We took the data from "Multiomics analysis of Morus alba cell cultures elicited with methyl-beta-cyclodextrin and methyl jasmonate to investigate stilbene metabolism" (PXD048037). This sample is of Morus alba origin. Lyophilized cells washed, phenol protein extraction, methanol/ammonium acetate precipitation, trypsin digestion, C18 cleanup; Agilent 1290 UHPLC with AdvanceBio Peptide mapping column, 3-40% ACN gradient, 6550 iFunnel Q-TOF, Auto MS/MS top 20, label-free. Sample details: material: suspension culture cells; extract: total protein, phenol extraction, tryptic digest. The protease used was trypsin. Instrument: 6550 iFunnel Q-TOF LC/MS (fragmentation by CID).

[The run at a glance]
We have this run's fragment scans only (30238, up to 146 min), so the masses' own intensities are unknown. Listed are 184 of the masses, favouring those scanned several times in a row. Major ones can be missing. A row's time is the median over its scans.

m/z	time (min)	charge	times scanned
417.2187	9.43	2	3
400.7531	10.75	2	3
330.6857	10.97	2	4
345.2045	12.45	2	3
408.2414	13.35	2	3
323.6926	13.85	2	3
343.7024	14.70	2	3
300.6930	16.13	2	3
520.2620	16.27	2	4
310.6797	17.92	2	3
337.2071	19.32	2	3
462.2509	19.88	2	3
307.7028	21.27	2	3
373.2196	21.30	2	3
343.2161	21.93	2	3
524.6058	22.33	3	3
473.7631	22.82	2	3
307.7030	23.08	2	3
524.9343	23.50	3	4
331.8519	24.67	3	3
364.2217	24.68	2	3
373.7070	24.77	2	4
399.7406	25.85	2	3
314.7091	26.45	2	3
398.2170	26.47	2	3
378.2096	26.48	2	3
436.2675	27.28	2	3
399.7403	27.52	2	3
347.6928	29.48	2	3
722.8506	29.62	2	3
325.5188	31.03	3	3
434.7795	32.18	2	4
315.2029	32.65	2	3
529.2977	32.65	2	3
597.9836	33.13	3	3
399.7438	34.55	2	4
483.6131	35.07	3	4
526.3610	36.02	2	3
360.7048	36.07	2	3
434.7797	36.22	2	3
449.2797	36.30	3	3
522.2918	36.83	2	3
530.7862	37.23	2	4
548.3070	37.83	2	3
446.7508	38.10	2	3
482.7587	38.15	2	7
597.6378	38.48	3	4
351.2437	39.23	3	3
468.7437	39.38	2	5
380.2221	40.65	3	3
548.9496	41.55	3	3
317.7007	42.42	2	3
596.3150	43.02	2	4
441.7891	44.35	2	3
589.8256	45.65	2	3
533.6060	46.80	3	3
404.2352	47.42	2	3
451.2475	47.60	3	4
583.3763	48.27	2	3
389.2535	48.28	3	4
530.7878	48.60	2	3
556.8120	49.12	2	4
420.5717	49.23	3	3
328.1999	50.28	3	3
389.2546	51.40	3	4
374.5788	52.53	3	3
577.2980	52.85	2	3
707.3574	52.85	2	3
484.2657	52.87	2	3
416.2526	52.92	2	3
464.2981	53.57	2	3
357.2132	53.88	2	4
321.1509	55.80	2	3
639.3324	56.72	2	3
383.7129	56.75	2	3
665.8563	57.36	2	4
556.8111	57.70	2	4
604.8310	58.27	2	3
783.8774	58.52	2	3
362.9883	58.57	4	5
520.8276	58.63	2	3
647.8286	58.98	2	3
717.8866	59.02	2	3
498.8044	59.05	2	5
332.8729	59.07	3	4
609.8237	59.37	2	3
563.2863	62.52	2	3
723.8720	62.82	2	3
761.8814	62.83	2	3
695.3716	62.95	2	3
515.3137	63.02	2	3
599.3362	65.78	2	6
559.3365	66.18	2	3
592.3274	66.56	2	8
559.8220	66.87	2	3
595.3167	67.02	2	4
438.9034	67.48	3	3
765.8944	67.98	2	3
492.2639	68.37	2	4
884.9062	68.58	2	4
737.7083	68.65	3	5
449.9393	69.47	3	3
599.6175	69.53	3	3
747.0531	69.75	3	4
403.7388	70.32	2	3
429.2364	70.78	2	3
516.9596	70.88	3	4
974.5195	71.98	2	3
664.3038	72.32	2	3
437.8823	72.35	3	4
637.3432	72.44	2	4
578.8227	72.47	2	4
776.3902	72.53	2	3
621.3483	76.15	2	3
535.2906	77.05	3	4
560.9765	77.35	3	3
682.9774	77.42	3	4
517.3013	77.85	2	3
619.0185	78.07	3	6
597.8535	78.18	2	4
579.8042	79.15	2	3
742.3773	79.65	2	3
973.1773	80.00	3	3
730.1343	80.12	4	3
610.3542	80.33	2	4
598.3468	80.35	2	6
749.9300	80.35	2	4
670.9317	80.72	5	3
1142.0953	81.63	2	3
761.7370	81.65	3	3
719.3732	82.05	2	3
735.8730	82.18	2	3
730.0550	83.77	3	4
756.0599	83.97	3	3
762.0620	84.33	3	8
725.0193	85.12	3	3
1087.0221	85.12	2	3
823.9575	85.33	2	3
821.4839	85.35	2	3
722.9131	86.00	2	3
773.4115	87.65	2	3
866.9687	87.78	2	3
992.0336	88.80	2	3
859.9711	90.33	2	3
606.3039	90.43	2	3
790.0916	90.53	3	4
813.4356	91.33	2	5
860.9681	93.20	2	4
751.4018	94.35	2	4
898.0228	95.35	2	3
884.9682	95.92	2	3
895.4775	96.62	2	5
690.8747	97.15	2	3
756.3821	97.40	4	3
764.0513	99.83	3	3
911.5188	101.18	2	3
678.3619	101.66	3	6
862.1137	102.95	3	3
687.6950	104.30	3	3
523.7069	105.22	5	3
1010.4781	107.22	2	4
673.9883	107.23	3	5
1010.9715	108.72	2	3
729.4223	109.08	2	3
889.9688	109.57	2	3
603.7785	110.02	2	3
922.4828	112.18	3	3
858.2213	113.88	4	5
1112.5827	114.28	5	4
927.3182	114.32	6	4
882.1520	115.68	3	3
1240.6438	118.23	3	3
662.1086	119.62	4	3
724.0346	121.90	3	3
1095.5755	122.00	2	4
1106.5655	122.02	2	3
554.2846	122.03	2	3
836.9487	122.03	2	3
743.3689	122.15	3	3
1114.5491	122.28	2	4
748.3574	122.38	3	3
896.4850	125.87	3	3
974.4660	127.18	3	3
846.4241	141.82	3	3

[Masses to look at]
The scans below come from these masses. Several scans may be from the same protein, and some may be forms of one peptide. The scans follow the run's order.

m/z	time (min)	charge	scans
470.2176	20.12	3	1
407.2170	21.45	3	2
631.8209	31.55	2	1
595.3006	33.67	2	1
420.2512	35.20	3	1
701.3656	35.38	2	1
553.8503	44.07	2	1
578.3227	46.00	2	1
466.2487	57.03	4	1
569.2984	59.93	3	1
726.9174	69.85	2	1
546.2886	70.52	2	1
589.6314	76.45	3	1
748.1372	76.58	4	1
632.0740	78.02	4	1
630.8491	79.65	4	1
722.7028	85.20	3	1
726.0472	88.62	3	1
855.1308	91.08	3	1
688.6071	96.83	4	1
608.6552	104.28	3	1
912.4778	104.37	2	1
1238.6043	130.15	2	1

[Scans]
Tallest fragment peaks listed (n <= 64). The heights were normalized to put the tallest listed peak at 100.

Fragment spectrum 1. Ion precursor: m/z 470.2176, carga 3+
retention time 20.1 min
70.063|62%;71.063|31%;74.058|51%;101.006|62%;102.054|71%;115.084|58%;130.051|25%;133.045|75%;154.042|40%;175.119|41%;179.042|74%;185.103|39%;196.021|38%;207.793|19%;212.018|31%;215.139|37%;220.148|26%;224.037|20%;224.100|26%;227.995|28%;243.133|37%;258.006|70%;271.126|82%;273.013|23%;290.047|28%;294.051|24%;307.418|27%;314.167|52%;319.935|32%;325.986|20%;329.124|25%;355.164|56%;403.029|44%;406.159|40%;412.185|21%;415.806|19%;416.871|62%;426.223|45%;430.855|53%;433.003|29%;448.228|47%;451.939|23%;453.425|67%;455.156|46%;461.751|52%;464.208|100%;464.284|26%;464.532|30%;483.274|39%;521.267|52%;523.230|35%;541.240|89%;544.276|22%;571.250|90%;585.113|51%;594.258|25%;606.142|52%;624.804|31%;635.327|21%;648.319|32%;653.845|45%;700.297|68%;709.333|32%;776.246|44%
Interpretation: C[+57.0215]PAELEPADGHGR - high, 99%
Source protein: UBA and UBX domain-containing protein (L484_014152, W9RY20, Morus notabilis)
Ions assigned:
464.208  precursor-H2O³⁺
571.250  b5
541.240  y5
271.126  y5²⁺
133.045  a1
102.054  E immonium
700.297  b6
416.871  y12³⁺
70.063  P immonium
426.223  y4
175.119  y1
185.103  y3²⁺
523.230  y5-H2O
709.333  y7
624.804  y12²⁺
464.532  precursor-NH3³⁺
329.124  b3

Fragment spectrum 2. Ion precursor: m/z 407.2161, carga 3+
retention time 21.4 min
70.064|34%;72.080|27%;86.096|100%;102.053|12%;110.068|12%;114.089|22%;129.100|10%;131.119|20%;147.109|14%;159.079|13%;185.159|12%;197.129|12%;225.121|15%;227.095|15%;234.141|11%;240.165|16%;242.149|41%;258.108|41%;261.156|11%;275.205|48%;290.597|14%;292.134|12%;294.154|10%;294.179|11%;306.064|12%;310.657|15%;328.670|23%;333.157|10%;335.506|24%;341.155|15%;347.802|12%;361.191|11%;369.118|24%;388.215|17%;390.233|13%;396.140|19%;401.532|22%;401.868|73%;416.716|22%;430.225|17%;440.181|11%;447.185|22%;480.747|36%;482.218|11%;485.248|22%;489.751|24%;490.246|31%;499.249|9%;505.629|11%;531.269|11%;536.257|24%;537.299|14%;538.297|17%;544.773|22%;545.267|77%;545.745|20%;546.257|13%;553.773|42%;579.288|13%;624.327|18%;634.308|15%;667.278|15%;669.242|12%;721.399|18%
Interpretation: LQEQPSFDKK - high, 99%
Source protein: Translationally-controlled tumor protein homolog (L484_023512, W9RVE9, Morus notabilis)
Ions assigned:
86.096  L/I immonium
545.267  y9-NH3²⁺
275.205  y2
553.773  y9²⁺
258.108  internal QE
242.149  b2
480.747  y8-H2O²⁺
70.064  P immonium
489.751  y8²⁺
544.773  y9-H2O²⁺
416.716  y7-NH3²⁺
447.185  internal PSFD
401.532  precursor-NH3³⁺
624.327  y5
225.121  b2-NH3
537.299  y4
147.109  y1
390.233  y3
361.191  y6²⁺
482.218  b4-NH3
129.100  y1-H2O
499.249  b4

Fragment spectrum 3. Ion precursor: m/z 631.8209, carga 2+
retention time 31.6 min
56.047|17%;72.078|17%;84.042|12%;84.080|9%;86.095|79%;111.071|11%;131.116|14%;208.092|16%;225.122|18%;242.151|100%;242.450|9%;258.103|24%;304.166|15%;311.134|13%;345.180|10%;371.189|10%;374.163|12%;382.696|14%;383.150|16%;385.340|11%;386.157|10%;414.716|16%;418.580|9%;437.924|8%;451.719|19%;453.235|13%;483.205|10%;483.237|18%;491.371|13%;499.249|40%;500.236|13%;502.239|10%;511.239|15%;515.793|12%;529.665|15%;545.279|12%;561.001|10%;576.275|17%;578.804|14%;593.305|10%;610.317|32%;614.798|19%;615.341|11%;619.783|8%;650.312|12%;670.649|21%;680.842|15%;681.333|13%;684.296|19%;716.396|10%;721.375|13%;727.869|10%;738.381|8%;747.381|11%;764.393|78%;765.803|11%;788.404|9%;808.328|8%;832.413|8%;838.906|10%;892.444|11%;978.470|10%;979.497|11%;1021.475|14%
Interpretation: no reliable match

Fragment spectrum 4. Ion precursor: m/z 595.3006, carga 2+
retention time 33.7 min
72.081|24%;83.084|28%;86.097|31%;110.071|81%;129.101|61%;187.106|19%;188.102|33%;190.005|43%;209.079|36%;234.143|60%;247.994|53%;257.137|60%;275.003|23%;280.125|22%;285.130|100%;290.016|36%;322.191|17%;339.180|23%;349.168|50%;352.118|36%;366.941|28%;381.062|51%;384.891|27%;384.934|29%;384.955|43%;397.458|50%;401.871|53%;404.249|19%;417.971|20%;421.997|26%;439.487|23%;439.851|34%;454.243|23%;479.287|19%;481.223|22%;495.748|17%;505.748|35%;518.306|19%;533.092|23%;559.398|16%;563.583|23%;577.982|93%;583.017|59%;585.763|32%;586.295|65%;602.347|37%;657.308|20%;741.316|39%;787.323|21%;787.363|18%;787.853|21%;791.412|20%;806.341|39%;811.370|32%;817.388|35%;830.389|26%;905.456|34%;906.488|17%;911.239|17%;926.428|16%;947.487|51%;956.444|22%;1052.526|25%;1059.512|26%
Interpretation: HFSGLDEAVSK - high, 99%
Source protein: CCT-theta (L484_025149, W9RAQ1, Morus notabilis)
Ions assigned:
285.130  b2
110.071  H immonium
586.295  precursor-H2O²⁺
129.101  y1-H2O
234.143  y2
257.137  a2
905.456  y9
86.097  L/I immonium
1052.526  y10
72.081  V immonium
956.444  b9
657.308  b6
404.249  y4

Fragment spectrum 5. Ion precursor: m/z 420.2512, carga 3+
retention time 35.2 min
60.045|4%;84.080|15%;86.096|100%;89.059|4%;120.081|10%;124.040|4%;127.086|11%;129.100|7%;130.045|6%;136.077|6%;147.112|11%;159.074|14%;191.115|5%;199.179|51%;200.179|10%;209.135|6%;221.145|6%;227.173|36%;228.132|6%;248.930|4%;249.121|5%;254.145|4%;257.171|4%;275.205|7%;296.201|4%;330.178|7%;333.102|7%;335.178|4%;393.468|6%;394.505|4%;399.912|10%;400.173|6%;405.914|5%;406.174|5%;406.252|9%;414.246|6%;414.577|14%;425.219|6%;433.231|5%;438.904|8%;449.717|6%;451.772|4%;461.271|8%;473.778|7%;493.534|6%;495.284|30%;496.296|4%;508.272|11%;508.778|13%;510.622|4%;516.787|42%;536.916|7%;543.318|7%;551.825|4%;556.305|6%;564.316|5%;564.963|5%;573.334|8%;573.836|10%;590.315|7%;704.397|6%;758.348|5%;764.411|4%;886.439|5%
Interpretation: LLSAK[+43.0058]LEGEKK - medium, 70%
Source protein: Translationally-controlled tumor protein homolog (L484_023512, W9RVE9, Morus notabilis), if the peptide is right
Ions assigned:
86.096  L/I immonium
199.179  a2
516.787  y9²⁺
227.173  b2
84.080  K-NH3 immonium
159.074  internal SA
414.577  precursor-NH3³⁺
508.778  y9-NH3²⁺ iso1
147.112  y1
508.272  y9-NH3²⁺
573.836  y10²⁺ iso1
461.271  y4
573.334  y10²⁺
275.205  y2
590.315  y5
330.178  internal SAK[+43.0058]
414.246  precursor-H2O³⁺
564.316  y10-H2O²⁺
60.045  S immonium
296.201  b3-H2O

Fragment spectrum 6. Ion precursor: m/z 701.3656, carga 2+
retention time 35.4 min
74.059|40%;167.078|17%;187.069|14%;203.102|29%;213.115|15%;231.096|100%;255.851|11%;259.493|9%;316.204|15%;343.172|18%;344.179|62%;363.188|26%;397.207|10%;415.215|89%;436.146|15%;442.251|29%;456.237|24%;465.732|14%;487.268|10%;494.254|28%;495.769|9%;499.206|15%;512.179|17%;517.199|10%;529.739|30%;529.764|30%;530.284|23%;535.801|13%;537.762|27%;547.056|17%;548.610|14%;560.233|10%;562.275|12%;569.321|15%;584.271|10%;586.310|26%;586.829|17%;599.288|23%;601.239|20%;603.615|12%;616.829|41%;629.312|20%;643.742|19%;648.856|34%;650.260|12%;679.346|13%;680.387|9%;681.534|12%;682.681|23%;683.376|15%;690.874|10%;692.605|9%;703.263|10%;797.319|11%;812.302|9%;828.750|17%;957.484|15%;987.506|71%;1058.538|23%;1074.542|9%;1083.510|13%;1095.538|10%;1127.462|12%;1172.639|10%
Interpretation: TELAPDQASQTIK - fairly high, 90%
Source protein: EF-hand domain-containing protein (L484_024582, W9S6W9, Morus notabilis)
Ions assigned:
231.096  b2
415.215  b4
987.506  y9
344.179  b3
74.059  a1
529.764  y10²⁺
203.102  a2
494.254  y9²⁺
586.310  y11²⁺
1058.538  y10
397.207  b4-H2O

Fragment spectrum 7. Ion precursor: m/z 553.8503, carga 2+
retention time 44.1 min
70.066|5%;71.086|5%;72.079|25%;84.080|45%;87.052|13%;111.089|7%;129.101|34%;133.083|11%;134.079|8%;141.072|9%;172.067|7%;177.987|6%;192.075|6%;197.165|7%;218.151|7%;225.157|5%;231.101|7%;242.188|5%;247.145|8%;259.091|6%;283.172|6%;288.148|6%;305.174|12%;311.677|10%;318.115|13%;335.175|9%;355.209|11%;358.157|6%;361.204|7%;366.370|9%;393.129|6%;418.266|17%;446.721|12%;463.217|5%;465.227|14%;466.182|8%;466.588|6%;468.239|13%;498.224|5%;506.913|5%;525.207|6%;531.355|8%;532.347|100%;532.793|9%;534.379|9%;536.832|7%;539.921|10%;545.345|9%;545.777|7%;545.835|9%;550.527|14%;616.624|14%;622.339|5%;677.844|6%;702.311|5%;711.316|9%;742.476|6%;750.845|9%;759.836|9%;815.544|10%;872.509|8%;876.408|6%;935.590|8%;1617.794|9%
Interpretation: K[+43.0058]YIKLLSAK - low, 40%
Source protein: Translationally-controlled tumor protein homolog (L484_023512, W9RVE9, Morus notabilis), if the peptide is right
Ions assigned:
129.101  y1-H2O
418.266  y4
335.175  b2
545.345  precursor-NH3²⁺
531.355  y5
935.590  y8
872.509  b7-NH3
218.151  y2

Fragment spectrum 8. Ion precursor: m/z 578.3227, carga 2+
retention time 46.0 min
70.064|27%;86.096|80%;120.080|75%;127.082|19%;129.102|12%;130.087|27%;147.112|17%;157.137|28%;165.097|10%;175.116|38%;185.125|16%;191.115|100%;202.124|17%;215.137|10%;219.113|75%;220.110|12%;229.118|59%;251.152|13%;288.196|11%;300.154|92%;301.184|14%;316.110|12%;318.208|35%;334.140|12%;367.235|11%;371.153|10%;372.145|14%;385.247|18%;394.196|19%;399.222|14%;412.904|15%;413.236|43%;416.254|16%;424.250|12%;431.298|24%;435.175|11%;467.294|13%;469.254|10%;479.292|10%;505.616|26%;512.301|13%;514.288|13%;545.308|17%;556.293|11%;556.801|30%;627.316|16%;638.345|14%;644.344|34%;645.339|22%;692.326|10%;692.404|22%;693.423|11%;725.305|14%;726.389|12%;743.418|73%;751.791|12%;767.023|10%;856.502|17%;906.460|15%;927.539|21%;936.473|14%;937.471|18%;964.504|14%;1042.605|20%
Interpretation: IDALVNNAGIR - fairly high, 90%
Source protein: 3-oxoacyl-[acyl-carrier-protein] reductase FabG (L484_014679, W9SM73, Morus notabilis)
Ions assigned:
300.154  b3
86.096  L/I immonium
743.418  y7
229.118  b2
413.236  b4
175.116  y1
644.344  y6
927.539  y9
856.502  y8
627.316  y6-NH3
416.254  y4
964.504  b10-NH3
399.222  internal DALV
512.301  b5
726.389  y7-NH3

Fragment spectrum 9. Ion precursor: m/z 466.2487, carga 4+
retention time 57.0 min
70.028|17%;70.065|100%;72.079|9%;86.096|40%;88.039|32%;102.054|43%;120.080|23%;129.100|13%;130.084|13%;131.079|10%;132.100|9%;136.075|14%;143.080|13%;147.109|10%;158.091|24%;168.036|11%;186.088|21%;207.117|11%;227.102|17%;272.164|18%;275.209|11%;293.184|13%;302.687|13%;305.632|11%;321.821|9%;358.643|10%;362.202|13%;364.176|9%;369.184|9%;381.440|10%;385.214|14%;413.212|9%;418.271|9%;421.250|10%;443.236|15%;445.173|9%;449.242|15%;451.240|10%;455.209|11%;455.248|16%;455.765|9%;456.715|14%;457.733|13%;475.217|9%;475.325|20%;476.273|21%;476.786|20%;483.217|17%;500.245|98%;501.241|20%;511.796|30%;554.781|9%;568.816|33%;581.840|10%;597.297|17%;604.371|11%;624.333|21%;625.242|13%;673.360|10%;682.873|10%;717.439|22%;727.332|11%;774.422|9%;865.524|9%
Interpretation: RLDDPENASFLESIKK - high, 99%
Source protein: UBA and UBX domain-containing protein (L484_014152, W9RY20, Morus notabilis)
Ions assigned:
70.065  P immonium
500.245  b4
102.054  E immonium
86.096  L/I immonium
568.816  y10²⁺
88.039  D immonium
511.796  y9²⁺
158.091  internal NA-CO
120.080  F immonium
717.439  y6
476.273  y8²⁺
624.333  y11-H2O²⁺
186.088  internal NA
475.325  y4
227.102  internal PE
483.217  b4-NH3
597.297  b5
385.214  b3
302.687  y5²⁺
129.100  y1-H2O
130.084  y1-NH3
275.209  y2
604.371  y5
673.360  y12-NH3²⁺

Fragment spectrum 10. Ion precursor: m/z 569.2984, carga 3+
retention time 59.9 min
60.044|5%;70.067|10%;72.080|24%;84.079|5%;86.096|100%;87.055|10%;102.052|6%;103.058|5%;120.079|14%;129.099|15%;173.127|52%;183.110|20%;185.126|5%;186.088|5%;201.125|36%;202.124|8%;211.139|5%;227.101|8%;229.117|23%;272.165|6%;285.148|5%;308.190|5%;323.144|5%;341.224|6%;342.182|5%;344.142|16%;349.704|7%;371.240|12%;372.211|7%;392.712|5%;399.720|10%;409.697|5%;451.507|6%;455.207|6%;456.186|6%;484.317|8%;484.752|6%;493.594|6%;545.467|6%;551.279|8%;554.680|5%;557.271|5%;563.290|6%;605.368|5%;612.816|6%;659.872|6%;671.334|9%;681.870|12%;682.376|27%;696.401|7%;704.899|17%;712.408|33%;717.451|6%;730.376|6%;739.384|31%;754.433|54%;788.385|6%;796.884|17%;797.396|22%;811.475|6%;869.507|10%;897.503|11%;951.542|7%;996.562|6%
Interpretation: LDDPENASFLESIKK - fairly high, 90%
Source protein: UBA and UBX domain-containing protein (L484_014152, W9RY20, Morus notabilis)
Ions assigned:
86.096  L/I immonium
201.125  a2
739.384  y13²⁺
229.117  b2
796.884  y14²⁺
344.142  b3
120.079  F immonium
681.870  y12²⁺
70.067  P immonium
87.055  N immonium
951.542  y8
563.290  precursor-H2O³⁺
788.385  y14-NH3²⁺
717.451  y6
730.376  y13-H2O²⁺
84.079  K-NH3 immonium
60.044  S immonium

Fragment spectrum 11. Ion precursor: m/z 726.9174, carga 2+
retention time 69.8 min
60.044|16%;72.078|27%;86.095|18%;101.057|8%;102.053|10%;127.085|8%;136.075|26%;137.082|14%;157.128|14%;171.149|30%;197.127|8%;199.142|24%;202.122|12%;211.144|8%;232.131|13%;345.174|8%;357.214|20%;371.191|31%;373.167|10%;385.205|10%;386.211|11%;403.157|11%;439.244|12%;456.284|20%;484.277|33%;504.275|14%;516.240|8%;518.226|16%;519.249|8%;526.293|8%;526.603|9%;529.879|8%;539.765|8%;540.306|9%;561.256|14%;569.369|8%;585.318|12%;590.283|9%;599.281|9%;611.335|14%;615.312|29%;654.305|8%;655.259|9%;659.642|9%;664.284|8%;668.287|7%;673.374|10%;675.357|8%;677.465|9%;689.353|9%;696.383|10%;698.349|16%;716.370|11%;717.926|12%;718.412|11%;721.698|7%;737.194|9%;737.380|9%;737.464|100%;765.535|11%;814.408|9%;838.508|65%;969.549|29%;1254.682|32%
Interpretation: VVGDLMTPAPVVVR - fairly high, 90%
Source protein: CBS domain-containing protein CBSX1 (L484_007219, W9QU25, Morus notabilis)
Ions assigned:
737.464  y7
838.508  y8
484.277  b5
1254.682  y12
371.191  b4
171.149  a2
615.312  b6
969.549  y9
72.078  V immonium
199.142  b2
86.095  L/I immonium
698.349  b7-H2O
716.370  b7
385.205  internal VGDL
569.369  y5
197.127  internal PV

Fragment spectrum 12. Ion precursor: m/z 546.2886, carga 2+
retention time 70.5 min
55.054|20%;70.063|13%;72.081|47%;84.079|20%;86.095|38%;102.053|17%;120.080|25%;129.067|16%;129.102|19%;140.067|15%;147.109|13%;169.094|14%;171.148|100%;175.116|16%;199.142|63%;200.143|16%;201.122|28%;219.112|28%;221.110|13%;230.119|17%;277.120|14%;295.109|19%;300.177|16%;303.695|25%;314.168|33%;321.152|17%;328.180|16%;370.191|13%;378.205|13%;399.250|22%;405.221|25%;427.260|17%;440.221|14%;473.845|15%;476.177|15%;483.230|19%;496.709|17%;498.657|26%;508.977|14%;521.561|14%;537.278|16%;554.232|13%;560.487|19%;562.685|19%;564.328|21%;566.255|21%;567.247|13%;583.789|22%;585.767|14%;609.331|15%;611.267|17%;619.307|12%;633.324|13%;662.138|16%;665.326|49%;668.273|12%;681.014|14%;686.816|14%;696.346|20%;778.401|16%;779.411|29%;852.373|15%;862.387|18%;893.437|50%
Interpretation: VVDIVDT[+27.9949]FR - fairly high, 85%
Source protein: Translationally-controlled tumor protein homolog (L484_023512, W9RVE9, Morus notabilis)
Ions assigned:
171.148  a2
199.142  b2
893.437  y7
665.326  y5
72.081  V immonium
86.095  L/I immonium
314.168  b3
120.080  F immonium
566.255  y4
427.260  b4
537.278  precursor-H2O²⁺
175.116  y1
778.401  y6

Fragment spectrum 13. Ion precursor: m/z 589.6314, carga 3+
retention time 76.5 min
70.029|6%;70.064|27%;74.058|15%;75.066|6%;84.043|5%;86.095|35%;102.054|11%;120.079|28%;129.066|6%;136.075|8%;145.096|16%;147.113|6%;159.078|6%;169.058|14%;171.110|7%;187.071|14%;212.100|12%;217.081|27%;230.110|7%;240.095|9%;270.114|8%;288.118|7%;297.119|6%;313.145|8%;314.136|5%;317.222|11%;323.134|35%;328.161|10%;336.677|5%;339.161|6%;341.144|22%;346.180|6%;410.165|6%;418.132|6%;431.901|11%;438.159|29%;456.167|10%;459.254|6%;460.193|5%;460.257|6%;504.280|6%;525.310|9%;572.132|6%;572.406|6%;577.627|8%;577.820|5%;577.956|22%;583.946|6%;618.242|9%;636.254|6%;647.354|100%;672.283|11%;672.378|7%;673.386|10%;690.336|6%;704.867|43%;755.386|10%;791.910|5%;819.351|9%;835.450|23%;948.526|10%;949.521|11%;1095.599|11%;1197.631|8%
Interpretation: EGATDPTFIYFAHGLK - high, 99%
Source protein: Translationally-controlled tumor protein homolog (L484_023512, W9RVE9, Morus notabilis)
Ions assigned:
647.354  y11²⁺
704.867  y12²⁺
86.095  L/I immonium
120.079  F immonium
217.081  internal TD
70.064  P immonium
835.450  y7
341.144  b4-H2O
187.071  b2
169.058  b2-H2O
672.283  b7
949.521  y8 iso1
1095.599  y9
102.054  a1
317.222  y3
948.526  y8
755.386  y13²⁺
456.167  b5-H2O
819.351  b8
525.310  y5
240.095  b3-H2O
136.075  Y immonium
672.378  y6
288.118  internal ATD
230.110  a3
583.946  precursor-NH3³⁺
129.066  internal GA
147.113  y1
159.078  a2
314.136  internal TDP

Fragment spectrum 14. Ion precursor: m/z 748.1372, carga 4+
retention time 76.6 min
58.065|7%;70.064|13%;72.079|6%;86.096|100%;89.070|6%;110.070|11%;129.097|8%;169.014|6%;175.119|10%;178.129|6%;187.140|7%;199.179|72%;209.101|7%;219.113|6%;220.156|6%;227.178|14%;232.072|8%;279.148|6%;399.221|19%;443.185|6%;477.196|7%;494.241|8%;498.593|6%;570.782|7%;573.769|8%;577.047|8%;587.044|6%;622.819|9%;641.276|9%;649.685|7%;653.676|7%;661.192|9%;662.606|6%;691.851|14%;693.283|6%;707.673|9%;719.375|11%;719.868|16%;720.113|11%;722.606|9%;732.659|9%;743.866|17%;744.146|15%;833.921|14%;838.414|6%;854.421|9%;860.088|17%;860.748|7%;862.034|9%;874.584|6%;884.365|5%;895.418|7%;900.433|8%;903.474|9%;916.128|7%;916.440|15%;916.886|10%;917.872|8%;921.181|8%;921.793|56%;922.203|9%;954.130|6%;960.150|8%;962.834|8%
Interpretation: LIGQFNYHHTIGDIHAFIDASRPGGPR - low, 60%
Source protein: UBA and UBX domain-containing protein (L484_014152, W9RY20, Morus notabilis), if the peptide is right
Ions assigned:
86.096  L/I immonium
199.179  a2
921.793  y25³⁺
399.221  y8²⁺
860.088  y23³⁺
743.866  precursor-NH3⁴⁺
719.868  y26⁴⁺
227.178  b2
70.064  P immonium
720.113  y26⁴⁺ iso1
110.070  H immonium
175.119  y1
209.101  internal HA
219.113  internal AF

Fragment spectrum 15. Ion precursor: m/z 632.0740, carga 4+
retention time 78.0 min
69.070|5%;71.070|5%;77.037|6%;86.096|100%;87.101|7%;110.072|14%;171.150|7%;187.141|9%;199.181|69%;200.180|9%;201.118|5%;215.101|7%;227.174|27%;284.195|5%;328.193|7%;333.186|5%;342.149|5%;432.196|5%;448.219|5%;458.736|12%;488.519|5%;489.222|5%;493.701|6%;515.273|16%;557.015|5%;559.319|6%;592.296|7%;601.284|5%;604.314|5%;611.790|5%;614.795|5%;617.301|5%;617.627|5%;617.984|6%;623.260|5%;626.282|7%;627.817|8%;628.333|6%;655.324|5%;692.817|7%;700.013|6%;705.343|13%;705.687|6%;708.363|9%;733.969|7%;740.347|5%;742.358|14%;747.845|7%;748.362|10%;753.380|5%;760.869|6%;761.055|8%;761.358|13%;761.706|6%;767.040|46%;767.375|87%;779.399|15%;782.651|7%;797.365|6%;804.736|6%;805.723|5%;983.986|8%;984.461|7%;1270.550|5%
Interpretation: LIGQFNYHHTIGDIHAFIDASR - high, 99%
Source protein: UBA and UBX domain-containing protein (L484_014152, W9RY20, Morus notabilis)
Ions assigned:
86.096  L/I immonium
767.375  y20³⁺ iso1
199.181  a2
767.040  y20³⁺
227.174  b2
515.273  y9²⁺
779.399  y7
110.072  H immonium
705.343  y18³⁺
458.736  y8²⁺
708.363  y6
983.986  y17²⁺
627.817  precursor-NH3⁴⁺
592.296  y11-H2O²⁺
559.319  b5
804.736  y21³⁺
448.219  y4
284.195  b3
740.347  b13-NH3²⁺
333.186  y3

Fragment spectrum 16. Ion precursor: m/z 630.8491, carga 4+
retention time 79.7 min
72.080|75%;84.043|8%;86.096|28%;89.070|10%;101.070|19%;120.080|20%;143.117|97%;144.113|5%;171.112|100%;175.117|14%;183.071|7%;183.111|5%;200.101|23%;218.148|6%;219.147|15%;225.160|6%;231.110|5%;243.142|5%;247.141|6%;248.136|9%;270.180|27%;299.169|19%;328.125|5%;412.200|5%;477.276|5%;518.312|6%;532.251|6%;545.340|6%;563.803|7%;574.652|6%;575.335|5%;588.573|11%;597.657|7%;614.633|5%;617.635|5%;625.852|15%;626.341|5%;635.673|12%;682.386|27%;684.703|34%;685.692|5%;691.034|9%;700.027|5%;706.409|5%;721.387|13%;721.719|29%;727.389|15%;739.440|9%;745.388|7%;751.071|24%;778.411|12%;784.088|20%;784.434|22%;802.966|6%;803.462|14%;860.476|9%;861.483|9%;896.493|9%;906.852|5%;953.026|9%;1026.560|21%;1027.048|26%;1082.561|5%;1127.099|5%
Interpretation: AVVAQFNADQLLTDRPHVSALVR - high, 99%
Source protein: Prohibitin (L484_017655, W9S8G3, Morus notabilis)
Ions assigned:
171.112  b2
143.117  a2
72.080  V immonium
684.703  y18³⁺
86.096  L/I immonium
682.386  y12²⁺
270.180  b3
751.071  y20³⁺
200.101  internal AQ
1026.560  y18²⁺
120.080  F immonium
784.088  y21³⁺
299.169  internal VAQ
101.070  Q immonium
727.389  y19³⁺
625.852  y11²⁺
175.117  y1
635.673  y17³⁺
953.026  y17²⁺
861.483  y8-NH3
860.476  y15²⁺
84.043  Q-NH3 immonium
597.657  y16³⁺
545.340  y5
802.966  y14²⁺
575.335  y10²⁺
626.341  precursor-H2O⁴⁺

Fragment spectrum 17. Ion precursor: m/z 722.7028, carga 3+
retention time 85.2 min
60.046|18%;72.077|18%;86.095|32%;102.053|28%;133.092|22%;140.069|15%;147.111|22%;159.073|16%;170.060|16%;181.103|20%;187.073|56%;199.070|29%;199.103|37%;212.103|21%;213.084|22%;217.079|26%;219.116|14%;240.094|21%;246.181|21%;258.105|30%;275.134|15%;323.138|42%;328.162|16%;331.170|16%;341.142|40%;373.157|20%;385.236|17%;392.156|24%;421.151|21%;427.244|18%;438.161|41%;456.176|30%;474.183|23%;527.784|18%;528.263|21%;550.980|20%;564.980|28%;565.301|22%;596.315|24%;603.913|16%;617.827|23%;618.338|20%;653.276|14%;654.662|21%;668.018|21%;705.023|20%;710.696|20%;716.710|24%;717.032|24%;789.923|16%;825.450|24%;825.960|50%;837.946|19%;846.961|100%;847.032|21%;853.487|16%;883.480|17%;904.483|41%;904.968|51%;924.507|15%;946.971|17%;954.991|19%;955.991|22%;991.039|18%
Interpretation: EGATDPTFIYFAHGLK[+43.0058]EVK - very low, 30%; EGATDPTFIYFAHGLKEVK[+43.0058] - very low, 5%
Source protein: Translationally-controlled tumor protein homolog (L484_023512, W9RVE9, Morus notabilis), if the peptide is right
Ions assigned under the best match:
846.961  y14²⁺
187.073  b2
904.483  y15²⁺
341.142  b4-H2O
86.095  L/I immonium
258.105  b3
456.176  b5-H2O
102.053  a1
717.032  precursor-NH3³⁺
716.710  precursor-H2O³⁺
474.183  b5
617.827  y10²⁺
147.111  y1
240.094  b3-H2O
246.181  y2
954.991  y16²⁺
837.946  y14-H2O²⁺
427.244  y7²⁺
527.784  y9-NH3²⁺
789.923  y13-NH3²⁺
853.487  y7

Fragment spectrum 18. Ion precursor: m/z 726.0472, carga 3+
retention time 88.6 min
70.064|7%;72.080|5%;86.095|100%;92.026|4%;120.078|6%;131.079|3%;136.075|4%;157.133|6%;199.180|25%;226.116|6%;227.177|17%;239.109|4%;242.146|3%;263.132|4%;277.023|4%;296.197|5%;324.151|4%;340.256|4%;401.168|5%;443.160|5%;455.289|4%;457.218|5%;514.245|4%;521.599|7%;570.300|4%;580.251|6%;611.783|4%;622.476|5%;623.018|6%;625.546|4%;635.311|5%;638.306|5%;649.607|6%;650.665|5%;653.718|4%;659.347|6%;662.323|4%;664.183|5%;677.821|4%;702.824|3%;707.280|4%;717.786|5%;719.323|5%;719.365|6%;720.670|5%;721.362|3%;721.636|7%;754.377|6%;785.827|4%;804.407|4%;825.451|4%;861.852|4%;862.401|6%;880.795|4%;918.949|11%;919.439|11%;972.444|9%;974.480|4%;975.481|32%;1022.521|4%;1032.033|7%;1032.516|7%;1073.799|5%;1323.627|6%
Interpretation: ILLDDVAITHLSYSPEFSR - fairly high, 90%
Source protein: Prohibitin (L484_017655, W9S8G3, Morus notabilis)
Ions assigned:
86.095  L/I immonium
975.481  y17²⁺
199.180  a2
227.177  b2
918.949  y16²⁺
972.444  y8
1032.033  y18²⁺
70.064  P immonium
120.078  F immonium
754.377  y13²⁺
1323.627  y11
401.168  internal DDVA
72.080  V immonium
635.311  y5
455.289  b4
340.256  b3
136.075  Y immonium
662.323  y11²⁺

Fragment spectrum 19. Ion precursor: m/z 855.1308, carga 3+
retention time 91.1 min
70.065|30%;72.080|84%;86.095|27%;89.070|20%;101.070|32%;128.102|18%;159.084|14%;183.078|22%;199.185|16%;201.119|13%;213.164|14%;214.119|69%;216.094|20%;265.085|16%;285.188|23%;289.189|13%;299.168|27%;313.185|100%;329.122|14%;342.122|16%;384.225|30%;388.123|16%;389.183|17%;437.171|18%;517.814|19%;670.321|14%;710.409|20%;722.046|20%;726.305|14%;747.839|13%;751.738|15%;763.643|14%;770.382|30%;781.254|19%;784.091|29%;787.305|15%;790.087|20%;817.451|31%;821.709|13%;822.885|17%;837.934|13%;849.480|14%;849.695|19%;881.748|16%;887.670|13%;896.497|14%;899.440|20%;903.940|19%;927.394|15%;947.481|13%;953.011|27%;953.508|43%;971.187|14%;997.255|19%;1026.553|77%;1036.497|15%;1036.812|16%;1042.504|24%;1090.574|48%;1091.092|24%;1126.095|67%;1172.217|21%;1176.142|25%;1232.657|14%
Interpretation: [+43.0058]-AVVAQFNADQLLTDRPHVSALVR - very low, 35%
Source protein: Prohibitin (L484_017655, W9S8G3, Morus notabilis), if the peptide is right
Ions assigned:
313.185  b3
72.080  V immonium
1026.553  y18²⁺
214.119  b2
1126.095  y20²⁺
1090.574  y19²⁺
953.508  y17²⁺ iso1
101.070  Q immonium
70.065  P immonium
384.225  b4
784.091  y21³⁺
299.168  internal VAQ
953.011  y17²⁺
86.095  L/I immonium
285.188  a3
517.814  y9²⁺

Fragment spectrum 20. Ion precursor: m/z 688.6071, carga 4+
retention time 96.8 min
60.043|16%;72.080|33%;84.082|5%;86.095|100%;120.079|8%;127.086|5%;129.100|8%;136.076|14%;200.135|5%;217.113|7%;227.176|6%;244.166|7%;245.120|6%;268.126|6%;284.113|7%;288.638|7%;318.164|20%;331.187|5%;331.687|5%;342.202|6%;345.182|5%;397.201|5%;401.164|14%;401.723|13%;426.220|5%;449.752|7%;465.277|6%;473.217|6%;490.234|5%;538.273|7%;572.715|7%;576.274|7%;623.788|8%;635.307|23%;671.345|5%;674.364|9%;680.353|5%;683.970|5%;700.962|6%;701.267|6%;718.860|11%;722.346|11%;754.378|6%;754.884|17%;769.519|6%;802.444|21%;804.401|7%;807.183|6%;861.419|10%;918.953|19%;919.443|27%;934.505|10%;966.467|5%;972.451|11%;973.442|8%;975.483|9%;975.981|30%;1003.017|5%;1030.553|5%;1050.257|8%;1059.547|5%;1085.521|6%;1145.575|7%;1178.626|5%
Relative to scan 18, the neutral mass is about 575.28 Da heavier. Shared peaks include scan 18's y5, y8, y13²⁺, y16²⁺ and y17²⁺. Moved by the same mass: scan 18's b2 to 802.444 (b7 here), b4 to 1030.553 (b9 here).
Interpretation: AKDFNILLDDVAITHLSYSPEFSR - high, 99%
Source protein: Prohibitin (L484_017655, W9S8G3, Morus notabilis)
Ions assigned:
86.095  L/I immonium
72.080  V immonium
635.307  y5
802.444  b7
318.164  y5²⁺
918.953  y16²⁺
401.164  internal DDVA
136.076  Y immonium
401.723  b7²⁺
718.860  y12²⁺
722.346  y6
972.451  y8
861.419  y15²⁺
975.483  y17²⁺
120.079  F immonium
576.274  b5
1145.575  b10
288.638  b5²⁺
538.273  y4
449.752  b8-NH3²⁺
465.277  internal ITHL
227.176  internal IL
342.202  internal LLD
754.378  y13²⁺
245.120  y2-NH3
1085.521  y9
345.182  b6²⁺
671.345  b6-H2O
966.467  y17-H2O²⁺
1030.553  b9
84.082  K-NH3 immonium

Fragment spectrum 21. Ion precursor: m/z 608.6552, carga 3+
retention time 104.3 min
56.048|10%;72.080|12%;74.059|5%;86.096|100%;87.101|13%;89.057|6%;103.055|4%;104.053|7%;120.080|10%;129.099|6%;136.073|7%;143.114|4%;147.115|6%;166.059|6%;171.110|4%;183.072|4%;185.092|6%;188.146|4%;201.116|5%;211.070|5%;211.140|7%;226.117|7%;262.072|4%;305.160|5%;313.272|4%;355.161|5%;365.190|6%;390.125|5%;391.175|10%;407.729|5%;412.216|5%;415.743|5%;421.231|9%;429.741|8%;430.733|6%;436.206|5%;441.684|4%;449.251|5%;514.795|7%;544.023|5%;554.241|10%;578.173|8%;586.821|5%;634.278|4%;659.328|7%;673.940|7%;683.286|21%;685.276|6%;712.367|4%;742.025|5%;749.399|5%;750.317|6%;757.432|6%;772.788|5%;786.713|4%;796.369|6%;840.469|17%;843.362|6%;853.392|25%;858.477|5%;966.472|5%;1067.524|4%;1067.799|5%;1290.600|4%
Interpretation: LPDIFK[+43.0058]TLGLEYDEK - medium, 80%; [+43.0058]-LPDIFKTLGLEYDEK - very low, 5%
Source protein: Prohibitin (L484_017655, W9S8G3, Morus notabilis)
Ions assigned under the best match:
86.096  L/I immonium
853.392  y7
683.286  y5
840.469  b7-H2O
87.101  L/I immonium iso1
391.175  y3
120.080  F immonium
554.241  y4
421.231  b7-NH3²⁺
429.741  b7²⁺
211.140  b2
514.795  b9²⁺
796.369  y6
147.115  y1
757.432  b6
858.477  b7
966.472  y8
74.059  y1²⁺
1067.524  y9

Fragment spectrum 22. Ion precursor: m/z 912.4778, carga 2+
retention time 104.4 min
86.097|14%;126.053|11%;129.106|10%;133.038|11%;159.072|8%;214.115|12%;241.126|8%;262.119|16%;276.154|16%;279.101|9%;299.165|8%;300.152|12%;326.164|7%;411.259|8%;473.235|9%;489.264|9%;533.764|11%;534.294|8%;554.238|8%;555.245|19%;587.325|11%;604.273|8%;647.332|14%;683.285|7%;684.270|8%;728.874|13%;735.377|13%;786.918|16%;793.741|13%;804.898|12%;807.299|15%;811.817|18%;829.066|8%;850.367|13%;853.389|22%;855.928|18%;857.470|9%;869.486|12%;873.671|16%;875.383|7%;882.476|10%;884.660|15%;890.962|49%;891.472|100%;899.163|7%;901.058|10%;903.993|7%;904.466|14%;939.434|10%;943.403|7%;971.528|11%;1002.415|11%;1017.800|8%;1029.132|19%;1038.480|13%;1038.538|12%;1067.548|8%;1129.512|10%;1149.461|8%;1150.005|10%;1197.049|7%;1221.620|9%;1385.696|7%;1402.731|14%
Interpretation: LPDIFK[+43.0058]TLGLEYDEK - low, 40%
Source protein: Prohibitin (L484_017655, W9S8G3, Morus notabilis), if the peptide is right
Ions assigned:
853.389  y7
855.928  y14²⁺
276.154  y2
86.097  L/I immonium
554.238  y4
1385.696  y11
683.285  y5

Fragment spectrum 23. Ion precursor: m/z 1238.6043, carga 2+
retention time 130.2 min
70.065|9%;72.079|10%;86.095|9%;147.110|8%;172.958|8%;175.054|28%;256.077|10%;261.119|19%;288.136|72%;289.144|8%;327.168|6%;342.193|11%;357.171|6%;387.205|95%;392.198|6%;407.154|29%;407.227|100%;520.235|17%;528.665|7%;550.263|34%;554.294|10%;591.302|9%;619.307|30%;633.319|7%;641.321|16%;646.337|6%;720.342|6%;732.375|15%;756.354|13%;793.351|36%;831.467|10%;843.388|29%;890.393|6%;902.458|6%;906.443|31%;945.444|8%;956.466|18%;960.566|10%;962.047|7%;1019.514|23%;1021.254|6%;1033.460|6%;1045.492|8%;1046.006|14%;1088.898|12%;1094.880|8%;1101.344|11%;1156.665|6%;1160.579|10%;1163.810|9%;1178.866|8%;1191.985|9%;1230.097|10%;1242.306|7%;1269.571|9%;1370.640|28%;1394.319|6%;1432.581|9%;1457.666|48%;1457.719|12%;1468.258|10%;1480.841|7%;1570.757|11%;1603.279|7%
Interpretation: [+43.0058]-MLVYQDLLSGDELLSDSFPYK - fairly high, 90%
Source protein: Translationally-controlled tumor protein homolog (L484_023512, W9RVE9, Morus notabilis)
Ions assigned:
407.227  y3
387.205  b3
288.136  b2
1457.666  y13
793.351  b6
550.263  b4
906.443  b7
407.154  internal YQD
843.388  y7
175.054  b1
1370.640  y12
1019.514  b8
956.466  y8
520.235  internal YQDL
641.321  y5
756.354  y6
1570.757  y14
72.079  V immonium
554.294  y4
1230.097  precursor-NH3²⁺
70.065  P immonium
86.095  L/I immonium
1045.492  y18²⁺
147.110  y1
720.342  y13-H2O²⁺

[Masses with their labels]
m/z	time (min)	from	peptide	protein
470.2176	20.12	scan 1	C[+57.0215]PAELEPADGHGR	UBA and UBX domain-containing protein (W9RY20)
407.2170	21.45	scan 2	LQEQPSFDKK	Translationally-controlled tumor protein homolog (W9RVE9)
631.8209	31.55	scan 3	not assigned	-
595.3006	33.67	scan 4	HFSGLDEAVSK	CCT-theta (W9RAQ1)
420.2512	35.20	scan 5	LLSAK[+43.0058]LEGEKK (uncertain)	Translationally-controlled tumor protein homolog (W9RVE9), if the peptide is right
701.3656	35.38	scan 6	TELAPDQASQTIK	EF-hand domain-containing protein (W9S6W9)
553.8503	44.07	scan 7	K[+43.0058]YIKLLSAK (only a guess)	Translationally-controlled tumor protein homolog (W9RVE9), if the peptide is right
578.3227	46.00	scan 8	IDALVNNAGIR	3-oxoacyl-[acyl-carrier-protein] reductase FabG (W9SM73)
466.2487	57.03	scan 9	RLDDPENASFLESIKK	UBA and UBX domain-containing protein (W9RY20)
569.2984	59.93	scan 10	LDDPENASFLESIKK	UBA and UBX domain-containing protein (W9RY20)
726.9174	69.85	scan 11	VVGDLMTPAPVVVR	CBS domain-containing protein CBSX1 (W9QU25)
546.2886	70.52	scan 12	VVDIVDT[+27.9949]FR	Translationally-controlled tumor protein homolog (W9RVE9)
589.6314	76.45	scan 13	EGATDPTFIYFAHGLK	Translationally-controlled tumor protein homolog (W9RVE9)
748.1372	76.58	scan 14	LIGQFNYHHTIGDIHAFIDASRPGGPR (uncertain)	UBA and UBX domain-containing protein (W9RY20), if the peptide is right
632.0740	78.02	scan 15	LIGQFNYHHTIGDIHAFIDASR	UBA and UBX domain-containing protein (W9RY20)
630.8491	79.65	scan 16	AVVAQFNADQLLTDRPHVSALVR	Prohibitin (W9S8G3)
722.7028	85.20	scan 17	EGATDPTFIYFAHGLK[+43.0058]EVK (only a guess)	Translationally-controlled tumor protein homolog (W9RVE9), if the peptide is right
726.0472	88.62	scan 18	ILLDDVAITHLSYSPEFSR	Prohibitin (W9S8G3)
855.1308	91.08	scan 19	[+43.0058]-AVVAQFNADQLLTDRPHVSALVR (only a guess)	Prohibitin (W9S8G3), if the peptide is right
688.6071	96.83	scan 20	AKDFNILLDDVAITHLSYSPEFSR	Prohibitin (W9S8G3)
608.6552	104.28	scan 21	LPDIFK[+43.0058]TLGLEYDEK (site uncertain)	Prohibitin (W9S8G3)
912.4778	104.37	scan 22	LPDIFK[+43.0058]TLGLEYDEK (only a guess)	Prohibitin (W9S8G3), if the peptide is right
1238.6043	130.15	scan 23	[+43.0058]-MLVYQDLLSGDELLSDSFPYK	Translationally-controlled tumor protein homolog (W9RVE9)

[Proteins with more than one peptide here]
- Scans 1, 9, 10 and 15: 4 peptides of UBA and UBX domain-containing protein (L484_014152, W9RY20, Morus notabilis). These scans cover residues 130-145, 148-160 and 236-257 of its 297 residues. Scan 14 may belong here too.
- Scans 2, 12, 13 and 23: 4 peptides of Translationally-controlled tumor protein homolog (L484_023512, W9RVE9, Morus notabilis). These scans cover residues 1-21, 67-85 and 149-164 of its 168 residues. Scans 5, 7 and 17 may belong here too.
- Scans 16, 18, 20 and 21: 4 peptides of Prohibitin (L484_017655, W9S8G3, Morus notabilis). These scans cover residues 108-122, 134-156 and 163-186 of its 279 residues. Scans 19 and 22 may belong here too.